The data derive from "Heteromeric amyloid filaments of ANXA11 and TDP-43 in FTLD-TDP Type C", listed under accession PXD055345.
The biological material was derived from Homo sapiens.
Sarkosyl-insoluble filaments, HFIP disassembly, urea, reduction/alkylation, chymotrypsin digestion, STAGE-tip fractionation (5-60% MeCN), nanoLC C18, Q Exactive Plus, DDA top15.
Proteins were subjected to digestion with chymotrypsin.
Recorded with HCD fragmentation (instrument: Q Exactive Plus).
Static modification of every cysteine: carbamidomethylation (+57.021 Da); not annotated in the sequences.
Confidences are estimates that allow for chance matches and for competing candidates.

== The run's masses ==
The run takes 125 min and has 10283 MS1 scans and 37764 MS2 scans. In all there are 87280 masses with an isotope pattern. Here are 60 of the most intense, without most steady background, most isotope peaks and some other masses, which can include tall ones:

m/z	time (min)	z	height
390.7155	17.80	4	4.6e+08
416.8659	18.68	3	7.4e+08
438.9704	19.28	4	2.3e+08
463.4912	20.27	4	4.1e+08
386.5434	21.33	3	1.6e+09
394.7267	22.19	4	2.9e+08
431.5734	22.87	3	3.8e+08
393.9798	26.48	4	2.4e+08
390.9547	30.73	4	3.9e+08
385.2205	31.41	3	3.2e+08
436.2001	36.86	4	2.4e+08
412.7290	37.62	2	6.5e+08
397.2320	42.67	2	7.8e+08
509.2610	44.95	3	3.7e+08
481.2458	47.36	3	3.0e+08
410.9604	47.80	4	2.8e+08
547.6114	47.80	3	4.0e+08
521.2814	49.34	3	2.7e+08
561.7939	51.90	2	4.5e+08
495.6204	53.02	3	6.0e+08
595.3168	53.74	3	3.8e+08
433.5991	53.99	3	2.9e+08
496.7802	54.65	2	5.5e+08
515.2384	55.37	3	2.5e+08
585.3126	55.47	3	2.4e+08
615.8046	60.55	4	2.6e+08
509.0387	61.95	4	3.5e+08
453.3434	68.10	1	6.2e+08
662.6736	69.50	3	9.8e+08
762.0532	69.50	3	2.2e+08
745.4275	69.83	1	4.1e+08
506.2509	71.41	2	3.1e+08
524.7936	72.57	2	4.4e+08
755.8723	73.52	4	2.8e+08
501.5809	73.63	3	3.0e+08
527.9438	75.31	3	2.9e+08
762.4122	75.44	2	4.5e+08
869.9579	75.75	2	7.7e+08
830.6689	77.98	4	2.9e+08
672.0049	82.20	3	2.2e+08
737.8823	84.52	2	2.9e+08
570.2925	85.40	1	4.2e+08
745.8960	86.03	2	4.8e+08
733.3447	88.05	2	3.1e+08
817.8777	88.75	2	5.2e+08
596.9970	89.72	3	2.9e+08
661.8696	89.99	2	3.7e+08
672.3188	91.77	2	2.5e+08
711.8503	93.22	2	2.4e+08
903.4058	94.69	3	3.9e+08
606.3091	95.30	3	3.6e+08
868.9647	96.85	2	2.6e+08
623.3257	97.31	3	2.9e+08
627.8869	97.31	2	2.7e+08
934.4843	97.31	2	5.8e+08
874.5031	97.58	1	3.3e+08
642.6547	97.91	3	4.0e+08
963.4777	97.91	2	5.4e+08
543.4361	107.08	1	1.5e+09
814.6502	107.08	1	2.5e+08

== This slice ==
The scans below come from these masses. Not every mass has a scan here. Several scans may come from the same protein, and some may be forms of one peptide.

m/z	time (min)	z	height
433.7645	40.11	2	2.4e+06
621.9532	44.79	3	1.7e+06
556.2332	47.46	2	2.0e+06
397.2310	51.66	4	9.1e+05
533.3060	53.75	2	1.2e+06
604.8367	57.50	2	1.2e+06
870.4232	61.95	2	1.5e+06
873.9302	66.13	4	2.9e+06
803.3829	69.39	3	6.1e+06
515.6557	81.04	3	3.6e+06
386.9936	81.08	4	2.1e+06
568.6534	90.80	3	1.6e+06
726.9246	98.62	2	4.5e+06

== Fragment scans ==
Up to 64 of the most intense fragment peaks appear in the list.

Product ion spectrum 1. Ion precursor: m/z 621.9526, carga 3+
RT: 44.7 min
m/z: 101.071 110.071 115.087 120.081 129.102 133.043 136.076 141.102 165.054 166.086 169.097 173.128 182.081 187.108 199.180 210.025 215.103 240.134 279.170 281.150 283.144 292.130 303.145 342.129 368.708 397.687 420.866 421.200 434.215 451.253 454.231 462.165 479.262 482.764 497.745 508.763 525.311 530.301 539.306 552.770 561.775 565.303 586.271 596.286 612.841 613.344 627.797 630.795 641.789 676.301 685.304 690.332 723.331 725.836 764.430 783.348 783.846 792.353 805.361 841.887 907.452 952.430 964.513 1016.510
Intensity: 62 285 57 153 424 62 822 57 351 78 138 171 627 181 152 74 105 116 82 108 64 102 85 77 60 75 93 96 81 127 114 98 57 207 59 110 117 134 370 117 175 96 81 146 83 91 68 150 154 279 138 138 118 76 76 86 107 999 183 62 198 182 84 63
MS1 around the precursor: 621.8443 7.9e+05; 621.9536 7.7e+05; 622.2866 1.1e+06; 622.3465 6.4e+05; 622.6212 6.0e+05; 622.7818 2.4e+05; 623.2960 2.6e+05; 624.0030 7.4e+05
ID: HRYEHALSQCSVDVY, very strong, 99%
Fragment matches: 101.071 [immonium Q], 110.071 [immonium H], 133.043 [immonium C(cam)], 136.076 [immonium Y], 169.097 [SV-H2O internal], 182.081 [y1], 187.108 [SV internal], 215.103 [VD internal], 281.150 [y2], 397.687 [b6^2], 454.231 [b7^2], 462.165 [CSVD internal], 497.745 [b8^2], 552.770 [b9-H2O^2], 561.775 [b9^2], 586.271 [b4], 641.789 [b10^2], 676.301 [b11-H2O^2], 685.304 [b11^2], 723.331 [b5], 725.836 [b12-H2O^2], 783.348 [b13-H2O^2], 783.846 [b13-NH3^2], 792.353 [b13^2], 841.887 [b14^2], 907.452 [b7]

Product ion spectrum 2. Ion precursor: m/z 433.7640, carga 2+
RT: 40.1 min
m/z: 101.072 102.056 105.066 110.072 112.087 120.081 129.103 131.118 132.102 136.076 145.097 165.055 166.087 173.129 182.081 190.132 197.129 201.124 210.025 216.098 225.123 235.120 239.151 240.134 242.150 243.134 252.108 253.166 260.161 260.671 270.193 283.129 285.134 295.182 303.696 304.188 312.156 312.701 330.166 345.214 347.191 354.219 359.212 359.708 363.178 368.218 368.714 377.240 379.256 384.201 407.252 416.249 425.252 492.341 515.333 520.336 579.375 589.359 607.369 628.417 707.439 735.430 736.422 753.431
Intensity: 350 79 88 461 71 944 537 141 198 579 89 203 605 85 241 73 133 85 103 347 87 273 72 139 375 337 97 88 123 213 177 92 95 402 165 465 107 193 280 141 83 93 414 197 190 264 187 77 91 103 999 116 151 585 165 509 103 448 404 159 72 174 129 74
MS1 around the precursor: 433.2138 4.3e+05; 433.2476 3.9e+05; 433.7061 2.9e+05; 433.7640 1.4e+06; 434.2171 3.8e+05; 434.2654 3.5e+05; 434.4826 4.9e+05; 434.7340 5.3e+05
ID: RLHISQL, strong, 95%
Fragment matches: 101.072 [immonium Q], 110.072 [immonium H], 112.087 [immonium R-NH3], 132.102 [y1], 173.129 [IS-CO internal], 201.124 [IS internal], 216.098 [SQ internal], 242.150 [y2-H2O], 243.134 [y2-NH3], 253.166 [b2-NH3], 260.161 [y2], 260.671 [b4^2], 270.193 [b2], 295.182 [b5-H2O^2], 304.188 [b5^2], 330.166 [y3-NH3], 347.191 [y3], 359.212 [b6-H2O^2], 359.708 [b6-NH3^2], 368.218 [b6^2], 379.256 [a3], 407.252 [b3], 425.252 [parent-NH3^2], 492.341 [a4], 520.336 [b4], 579.375 [a5], 589.359 [b5-H2O], 607.369 [b5], 735.430 [b6]

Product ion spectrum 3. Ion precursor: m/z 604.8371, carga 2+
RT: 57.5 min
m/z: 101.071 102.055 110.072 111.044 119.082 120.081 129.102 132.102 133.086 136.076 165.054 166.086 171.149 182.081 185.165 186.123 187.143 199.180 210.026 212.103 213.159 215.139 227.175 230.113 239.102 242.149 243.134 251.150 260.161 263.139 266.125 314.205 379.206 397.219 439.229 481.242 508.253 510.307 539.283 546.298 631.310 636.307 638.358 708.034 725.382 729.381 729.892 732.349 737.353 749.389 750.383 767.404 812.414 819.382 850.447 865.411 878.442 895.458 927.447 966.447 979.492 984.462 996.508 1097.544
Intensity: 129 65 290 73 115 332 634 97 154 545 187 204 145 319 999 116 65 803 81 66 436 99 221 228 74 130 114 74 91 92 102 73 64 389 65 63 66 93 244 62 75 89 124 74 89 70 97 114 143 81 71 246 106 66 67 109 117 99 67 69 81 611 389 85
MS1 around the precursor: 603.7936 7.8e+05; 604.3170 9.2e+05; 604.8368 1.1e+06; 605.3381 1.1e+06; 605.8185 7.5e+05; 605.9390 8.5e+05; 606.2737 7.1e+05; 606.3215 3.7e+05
ID: VLTQEQLHQL, very strong, 99%
Fragment matches: 101.071 [immonium Q], 102.055 [immonium E], 110.072 [immonium H], 132.102 [y1], 185.165 [a2], 213.159 [b2], 242.149 [y2-H2O], 243.134 [y2-NH3], 260.161 [y2], 314.205 [b3], 379.206 [y3-H2O], 397.219 [y3], 439.229 [y7-H2O^2], 508.253 [EQLH internal], 510.307 [y4], 539.283 [b9^2], 546.298 [y9-H2O^2], 638.358 [y5], 749.389 [y6-H2O], 750.383 [y6-NH3], 767.404 [y6], 878.442 [y7-NH3], 895.458 [y7], 979.492 [y8-NH3], 996.508 [y8]

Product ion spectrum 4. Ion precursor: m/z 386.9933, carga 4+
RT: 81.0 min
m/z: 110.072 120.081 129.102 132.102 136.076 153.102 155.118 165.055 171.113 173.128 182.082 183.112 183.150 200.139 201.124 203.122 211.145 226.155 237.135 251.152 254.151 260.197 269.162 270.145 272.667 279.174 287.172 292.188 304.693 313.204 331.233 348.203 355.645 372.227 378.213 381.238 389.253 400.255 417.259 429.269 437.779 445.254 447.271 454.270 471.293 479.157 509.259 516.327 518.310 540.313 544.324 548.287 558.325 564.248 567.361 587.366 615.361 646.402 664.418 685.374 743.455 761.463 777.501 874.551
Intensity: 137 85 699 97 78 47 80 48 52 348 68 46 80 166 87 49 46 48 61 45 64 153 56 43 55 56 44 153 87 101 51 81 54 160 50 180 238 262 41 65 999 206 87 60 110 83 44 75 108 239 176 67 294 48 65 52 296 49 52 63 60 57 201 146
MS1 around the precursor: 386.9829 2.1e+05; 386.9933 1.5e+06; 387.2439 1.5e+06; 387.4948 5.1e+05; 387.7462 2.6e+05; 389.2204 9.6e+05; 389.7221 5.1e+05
ID: KASLASLPPLHVAKL, very strong, 99%
Fragment matches: 110.072 [immonium H], 132.102 [y1], 171.113 [VA internal], 173.128 [SL-CO internal], 183.112 [b2-NH3], 183.150 [LP-CO internal], 200.139 [b2], 201.124 [SL internal], 211.145 [LP internal], 237.135 [HV internal], 251.152 [LH internal], 260.197 [y2], 269.162 [b3-H2O], 270.145 [b3-NH3], 287.172 [b3], 292.188 [y8^3], 331.233 [y3], 348.203 [PLH internal], 389.253 [y7^2], 400.255 [b4], 429.269 [y8-NH3^2], 437.779 [y8^2], 445.254 [PPLH internal], 447.271 [PLHV internal], 454.270 [b5-NH3], 471.293 [b5], 518.310 [PLHVA internal], 540.313 [b6-H2O], 544.324 [PPLHV internal], 558.325 [b6], 567.361 [y5], 615.361 [PPLHVA internal], 646.402 [PLHVAK internal], 777.501 [y7], 874.551 [y8]

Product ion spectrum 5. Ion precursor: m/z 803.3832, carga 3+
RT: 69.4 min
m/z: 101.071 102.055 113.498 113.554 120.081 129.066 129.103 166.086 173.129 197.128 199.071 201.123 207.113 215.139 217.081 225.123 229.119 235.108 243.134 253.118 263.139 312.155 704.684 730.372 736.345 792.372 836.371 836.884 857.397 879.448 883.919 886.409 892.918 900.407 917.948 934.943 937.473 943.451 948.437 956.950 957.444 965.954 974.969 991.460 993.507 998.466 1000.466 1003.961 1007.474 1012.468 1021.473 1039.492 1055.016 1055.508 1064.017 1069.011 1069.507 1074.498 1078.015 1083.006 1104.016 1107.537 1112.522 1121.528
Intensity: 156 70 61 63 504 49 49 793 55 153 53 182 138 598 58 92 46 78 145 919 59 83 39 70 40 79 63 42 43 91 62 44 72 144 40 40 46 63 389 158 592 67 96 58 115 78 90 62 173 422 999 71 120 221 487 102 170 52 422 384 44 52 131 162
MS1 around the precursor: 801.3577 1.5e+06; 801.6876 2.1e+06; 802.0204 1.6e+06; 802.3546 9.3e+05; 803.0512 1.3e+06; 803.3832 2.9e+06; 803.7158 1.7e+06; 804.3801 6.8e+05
ID: ELSENCSERPGLRGAAGEQLSF via the M+1 peak, strong, 90%
Fragment matches: 101.071 [immonium Q], 102.055 [a1], 120.081 [immonium F], 129.066 [GA internal], 166.086 [y1], 173.129 [LS-CO internal], 199.071 [SE-H2O internal], 201.123 [LS internal], 215.139 [a2], 217.081 [SE internal], 225.123 [b2-H2O], 235.108 [y2-H2O], 243.134 [b2], 253.118 [y2], 312.155 [b3-H2O], 883.919 [b17-H2O^2], 892.918 [b17^2], 917.948 [y17^2], 948.437 [b18-H2O^2], 957.444 [b18^2], 965.954 [y18-H2O^2], 974.969 [y18^2], 1012.468 [b19-H2O^2], 1021.473 [b19^2], 1039.492 [y19^2], 1069.011 [b20-H2O^2], 1069.507 [b20-NH3^2], 1074.498 [y20-NH3^2], 1078.015 [b20^2], 1083.006 [y20^2], 1112.522 [b21-H2O^2], 1121.528 [b21^2]

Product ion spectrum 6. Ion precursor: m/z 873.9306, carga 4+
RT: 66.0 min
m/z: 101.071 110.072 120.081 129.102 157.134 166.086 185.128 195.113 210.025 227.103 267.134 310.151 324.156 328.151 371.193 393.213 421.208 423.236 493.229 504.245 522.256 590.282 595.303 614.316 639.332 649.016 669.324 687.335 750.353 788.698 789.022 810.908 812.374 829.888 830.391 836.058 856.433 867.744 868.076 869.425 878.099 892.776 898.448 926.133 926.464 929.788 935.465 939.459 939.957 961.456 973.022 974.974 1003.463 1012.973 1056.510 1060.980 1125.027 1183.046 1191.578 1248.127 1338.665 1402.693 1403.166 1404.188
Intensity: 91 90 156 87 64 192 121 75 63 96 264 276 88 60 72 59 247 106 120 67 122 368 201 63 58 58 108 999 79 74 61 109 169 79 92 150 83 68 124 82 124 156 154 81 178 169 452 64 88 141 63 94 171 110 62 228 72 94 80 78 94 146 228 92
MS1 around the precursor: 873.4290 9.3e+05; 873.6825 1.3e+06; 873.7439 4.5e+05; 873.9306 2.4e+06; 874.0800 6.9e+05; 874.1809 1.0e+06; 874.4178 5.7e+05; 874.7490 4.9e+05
ID: TAHLQDVNRELTNQQEASVERQQQPPPETF via the M+2 peak, strong, 90%
Fragment matches: 101.071 [immonium Q], 110.072 [immonium H], 120.081 [immonium F], 166.086 [y1], 195.113 [PP internal], 227.103 [PE internal], 267.134 [y2], 310.151 [b3], 324.156 [PPE internal], 328.151 [PET internal], 421.208 [PPPE internal], 423.236 [b4], 493.229 [y4], 522.256 [PPPET internal], 590.282 [y5], 639.332 [b11^2], 669.324 [y6-H2O], 687.335 [y6], 810.908 [b14^2], 892.776 [b23^3], 935.465 [b24^3], 939.459 [b16^2], 939.957 [b16^2 M+1], 974.974 [b17^2], 1338.665 [b23^2], 1402.693 [b24^2], 1404.188 [y24-H2O^2]

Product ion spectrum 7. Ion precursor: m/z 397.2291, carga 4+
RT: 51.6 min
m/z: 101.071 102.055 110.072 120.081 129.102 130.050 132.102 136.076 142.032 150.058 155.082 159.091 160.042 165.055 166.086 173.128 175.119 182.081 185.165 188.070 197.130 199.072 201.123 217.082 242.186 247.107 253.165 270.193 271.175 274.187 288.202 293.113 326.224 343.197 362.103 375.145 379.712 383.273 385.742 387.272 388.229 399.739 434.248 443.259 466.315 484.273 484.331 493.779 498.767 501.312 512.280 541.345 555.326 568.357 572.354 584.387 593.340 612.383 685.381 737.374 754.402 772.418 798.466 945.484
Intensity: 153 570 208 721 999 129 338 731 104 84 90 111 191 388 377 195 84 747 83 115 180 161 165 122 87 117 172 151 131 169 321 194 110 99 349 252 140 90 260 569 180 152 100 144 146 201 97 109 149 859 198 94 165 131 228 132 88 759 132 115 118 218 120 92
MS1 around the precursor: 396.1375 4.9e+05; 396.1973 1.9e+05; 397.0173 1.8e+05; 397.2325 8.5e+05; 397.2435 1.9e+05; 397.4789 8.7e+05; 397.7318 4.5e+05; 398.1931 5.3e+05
ID: KIKGEELSEANVRL, very strong, 99%
Fragment matches: 102.055 [immonium E], 132.102 [y1], 242.186 [b2], 270.193 [y2-H2O], 271.175 [y2-NH3], 288.202 [y2], 343.197 [b6^2], 387.272 [y3], 399.739 [b7^2], 434.248 [b8-H2O^2], 443.259 [b8^2], 498.767 [b9-H2O^2], 501.312 [y4], 555.326 [y5-NH3], 572.354 [y5], 685.381 [b6], 798.466 [b7]

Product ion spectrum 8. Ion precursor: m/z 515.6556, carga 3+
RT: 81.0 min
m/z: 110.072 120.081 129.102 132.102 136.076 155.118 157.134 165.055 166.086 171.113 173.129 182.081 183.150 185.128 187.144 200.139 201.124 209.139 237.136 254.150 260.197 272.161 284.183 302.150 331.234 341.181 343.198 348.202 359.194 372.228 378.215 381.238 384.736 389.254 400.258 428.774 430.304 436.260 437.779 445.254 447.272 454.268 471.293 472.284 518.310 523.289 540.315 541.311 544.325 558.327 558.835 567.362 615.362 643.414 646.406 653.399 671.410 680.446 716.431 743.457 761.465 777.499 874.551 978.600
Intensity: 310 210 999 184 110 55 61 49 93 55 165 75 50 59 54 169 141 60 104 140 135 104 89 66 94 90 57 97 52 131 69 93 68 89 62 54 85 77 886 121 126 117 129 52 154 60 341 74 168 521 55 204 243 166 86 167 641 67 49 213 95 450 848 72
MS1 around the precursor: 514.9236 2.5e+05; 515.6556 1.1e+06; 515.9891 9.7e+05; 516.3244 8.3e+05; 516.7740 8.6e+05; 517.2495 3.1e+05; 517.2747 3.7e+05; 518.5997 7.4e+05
Same neutral mass as scan 4, in a different charge state and at about the same time. Shared peaks include that scan's y1, y2, y3, y5, y7, y7^2, y8 and y8^2.
ID: KASLASLPPLHVAKL, very strong, 99%
Fragment matches: 110.072 [immonium H], 132.102 [y1], 157.134 [LA-CO internal], 171.113 [VA internal], 173.129 [SL-CO internal], 185.128 [LA internal], 200.139 [b2], 201.124 [SL internal], 209.139 [HV-CO internal], 237.136 [HV internal], 254.150 [ASL-H2O internal], 260.197 [y2], 272.161 [ASL internal], 284.183 [y5^2], 331.234 [y3], 343.198 [ASLA internal], 348.202 [PLH internal], 359.194 [SLAS internal], 384.736 [b8^2], 389.254 [y7^2], 400.258 [b4], 430.304 [y4], 437.779 [y8^2], 445.254 [PPLH internal], 447.272 [PLHV internal], 454.268 [b5-NH3], 471.293 [b5], 518.310 [PLHVA internal], 540.315 [b6-H2O], 544.325 [PPLHV internal], 558.327 [b6], 567.362 [y5], 615.362 [PPLHVA internal], 643.414 [a7], 646.406 [PLHVAK internal], 653.399 [b7-H2O], 671.410 [b7], 680.446 [y6], 777.499 [y7], 874.551 [y8], 978.600 [b10]

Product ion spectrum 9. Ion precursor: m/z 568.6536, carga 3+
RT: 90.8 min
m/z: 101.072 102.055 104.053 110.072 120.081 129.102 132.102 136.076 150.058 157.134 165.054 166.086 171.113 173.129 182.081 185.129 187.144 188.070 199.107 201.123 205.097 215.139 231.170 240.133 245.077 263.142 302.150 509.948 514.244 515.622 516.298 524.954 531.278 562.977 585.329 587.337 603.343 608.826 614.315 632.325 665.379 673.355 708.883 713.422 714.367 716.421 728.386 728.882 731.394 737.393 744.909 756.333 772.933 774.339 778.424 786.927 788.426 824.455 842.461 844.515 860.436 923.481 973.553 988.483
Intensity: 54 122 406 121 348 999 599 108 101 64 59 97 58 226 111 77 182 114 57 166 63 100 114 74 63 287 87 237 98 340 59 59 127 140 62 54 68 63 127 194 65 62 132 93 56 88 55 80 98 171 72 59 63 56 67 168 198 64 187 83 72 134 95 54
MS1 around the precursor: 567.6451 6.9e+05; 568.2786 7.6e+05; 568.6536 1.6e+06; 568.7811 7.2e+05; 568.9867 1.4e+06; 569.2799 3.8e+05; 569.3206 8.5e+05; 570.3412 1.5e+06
ID: KSLSDTVEKLKDEVL, very strong, 99%
Fragment matches: 102.055 [immonium E], 132.102 [y1], 199.107 [b2-NH3], 231.170 [y2], 531.278 [b5], 562.977 [parent-NH3^3], 585.329 [y5-H2O], 587.337 [y10^2], 614.315 [b6-H2O], 632.325 [b6], 714.367 [b7-NH3], 716.421 [y6], 728.386 [b13-H2O^2], 728.882 [b13-NH3^2], 731.394 [b7], 737.393 [b13^2], 744.909 [y13^2], 786.927 [b14^2], 788.426 [y14^2], 844.515 [y7], 860.436 [b8], 973.553 [y8]

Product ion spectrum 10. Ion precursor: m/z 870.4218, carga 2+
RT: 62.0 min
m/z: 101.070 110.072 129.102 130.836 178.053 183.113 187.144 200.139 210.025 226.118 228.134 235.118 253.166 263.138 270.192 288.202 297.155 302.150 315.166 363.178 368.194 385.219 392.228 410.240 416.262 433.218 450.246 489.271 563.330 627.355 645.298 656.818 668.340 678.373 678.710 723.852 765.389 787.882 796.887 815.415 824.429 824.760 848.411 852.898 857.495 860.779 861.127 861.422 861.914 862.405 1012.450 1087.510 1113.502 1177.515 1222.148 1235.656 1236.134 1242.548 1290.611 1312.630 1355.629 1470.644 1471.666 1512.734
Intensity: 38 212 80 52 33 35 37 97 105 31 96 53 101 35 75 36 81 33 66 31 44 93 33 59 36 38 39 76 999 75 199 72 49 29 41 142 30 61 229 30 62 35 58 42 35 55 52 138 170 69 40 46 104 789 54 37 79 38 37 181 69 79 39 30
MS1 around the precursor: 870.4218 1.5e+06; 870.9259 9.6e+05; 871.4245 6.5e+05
ID: LRDLETSCSDIRQF, very strong, 99%
Fragment matches: 101.070 [immonium Q], 253.166 [b2-NH3], 270.192 [b2], 368.194 [b3-NH3], 385.219 [b3], 433.218 [y3-NH3], 450.246 [y3], 563.330 [y4], 627.355 [b5], 723.852 [b12^2], 765.389 [y6], 787.882 [b13^2], 815.415 [b7], 861.422 [parent-H2O^2], 861.914 [parent-NH3^2], 1012.450 [y8], 1113.502 [y9], 1177.515 [b10], 1242.548 [y10], 1290.611 [b11], 1355.629 [y11], 1470.644 [y12]

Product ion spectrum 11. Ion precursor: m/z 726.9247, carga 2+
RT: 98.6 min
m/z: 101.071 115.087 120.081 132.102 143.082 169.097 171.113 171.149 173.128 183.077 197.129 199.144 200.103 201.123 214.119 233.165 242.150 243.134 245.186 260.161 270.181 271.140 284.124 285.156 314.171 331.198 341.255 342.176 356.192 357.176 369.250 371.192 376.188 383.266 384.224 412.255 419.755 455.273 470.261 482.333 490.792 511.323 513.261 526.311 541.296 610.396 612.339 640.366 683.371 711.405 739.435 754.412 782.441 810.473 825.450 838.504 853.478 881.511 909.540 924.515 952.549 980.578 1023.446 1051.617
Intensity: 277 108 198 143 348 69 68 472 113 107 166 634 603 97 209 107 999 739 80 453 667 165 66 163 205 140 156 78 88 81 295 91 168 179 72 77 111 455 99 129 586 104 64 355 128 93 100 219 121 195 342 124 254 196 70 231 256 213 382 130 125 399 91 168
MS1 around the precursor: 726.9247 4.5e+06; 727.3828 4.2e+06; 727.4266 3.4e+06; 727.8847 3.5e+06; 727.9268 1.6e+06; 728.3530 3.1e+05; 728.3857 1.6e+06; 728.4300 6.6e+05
ID: VVAVLQEVAAAAAQL, very strong, 99%
Fragment matches: 101.071 [immonium Q], 132.102 [y1], 171.149 [a2], 199.144 [b2], 214.119 [AAA internal], 242.150 [y2-H2O], 243.134 [y2-NH3], 260.161 [y2], 270.181 [b3], 271.140 [AAQ internal], 285.156 [AAAA internal], 314.171 [y3-NH3], 331.198 [y3], 341.255 [a4], 342.176 [AAAQ internal], 357.176 [QEV internal], 369.250 [b4], 371.192 [LQE internal], 383.266 [VAVL internal], 384.224 [y4-H2O], 412.255 [AVLQ internal], 470.261 [VLQE internal], 482.333 [b5], 610.396 [b6], 739.435 [b7], 825.450 [y9-H2O], 838.504 [b8], 909.540 [b9], 980.578 [b10], 1051.617 [b11]

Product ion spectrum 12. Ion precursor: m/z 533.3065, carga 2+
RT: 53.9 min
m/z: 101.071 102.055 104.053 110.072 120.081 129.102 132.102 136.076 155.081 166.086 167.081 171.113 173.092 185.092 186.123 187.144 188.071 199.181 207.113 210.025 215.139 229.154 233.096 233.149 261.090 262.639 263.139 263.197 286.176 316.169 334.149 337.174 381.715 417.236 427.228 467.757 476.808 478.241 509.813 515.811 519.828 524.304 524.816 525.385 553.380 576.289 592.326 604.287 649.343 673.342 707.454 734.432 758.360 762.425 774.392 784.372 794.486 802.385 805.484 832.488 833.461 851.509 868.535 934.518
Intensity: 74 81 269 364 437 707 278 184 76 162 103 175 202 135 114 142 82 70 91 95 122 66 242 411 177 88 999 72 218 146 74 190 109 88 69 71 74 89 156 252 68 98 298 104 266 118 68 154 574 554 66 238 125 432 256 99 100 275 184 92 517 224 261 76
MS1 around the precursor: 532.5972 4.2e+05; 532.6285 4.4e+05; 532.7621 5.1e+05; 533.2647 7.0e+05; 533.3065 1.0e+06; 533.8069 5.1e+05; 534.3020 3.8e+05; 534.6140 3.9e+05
ID: RGPPPSGIATL, strong, 95%
Fragment matches: 132.102 [y1], 215.139 [y2-H2O], 233.149 [y2], 286.176 [y3-H2O], 316.169 [b7-H2O^2], 381.715 [b8^2], 417.236 [b9^2], 467.757 [b10^2], 524.304 [parent-H2O^2], 592.326 [b6], 649.343 [b7], 734.432 [a8], 762.425 [b8], 833.461 [b9], 934.518 [b10]

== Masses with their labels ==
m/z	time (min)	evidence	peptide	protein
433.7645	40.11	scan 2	RLHISQL	DCTN1 (or a close relative)
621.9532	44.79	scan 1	HRYEHALSQCSVDVY	DCTN1
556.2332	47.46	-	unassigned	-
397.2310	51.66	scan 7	KIKGEELSEANVRL	DCTN1
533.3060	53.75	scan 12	RGPPPSGIATL	DCTN1
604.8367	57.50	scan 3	VLTQEQLHQL	DCTN1
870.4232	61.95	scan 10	LRDLETSCSDIRQF	DCTN1
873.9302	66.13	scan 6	TAHLQDVNRELTNQQEASVERQQQPPPETF via the M+2 peak	DCTN1
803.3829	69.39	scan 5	ELSENCSERPGLRGAAGEQLSF via the M+1 peak	DCTN1
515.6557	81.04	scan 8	KASLASLPPLHVAKL	DCTN1
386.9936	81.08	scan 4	KASLASLPPLHVAKL	DCTN1
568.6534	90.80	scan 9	KSLSDTVEKLKDEVL	DCTN1
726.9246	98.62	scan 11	VVAVLQEVAAAAAQL	DCTN1

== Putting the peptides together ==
- Scans 1, 2, 3, 4, 5, 6, 7, 8, 9, 10, 11 and 12: 11 peptides of Dynactin subunit 1 (DCTN1, Q14203). These scans cover residues 524-553, 631-652, 668-682, 784-797, 837-851, 960-973, 1049-1059, 1101-1107, 1120-1134, 1193-1207 and 1263-1272 of its 1278 residues. 1 of the peptides could also come from a close relative.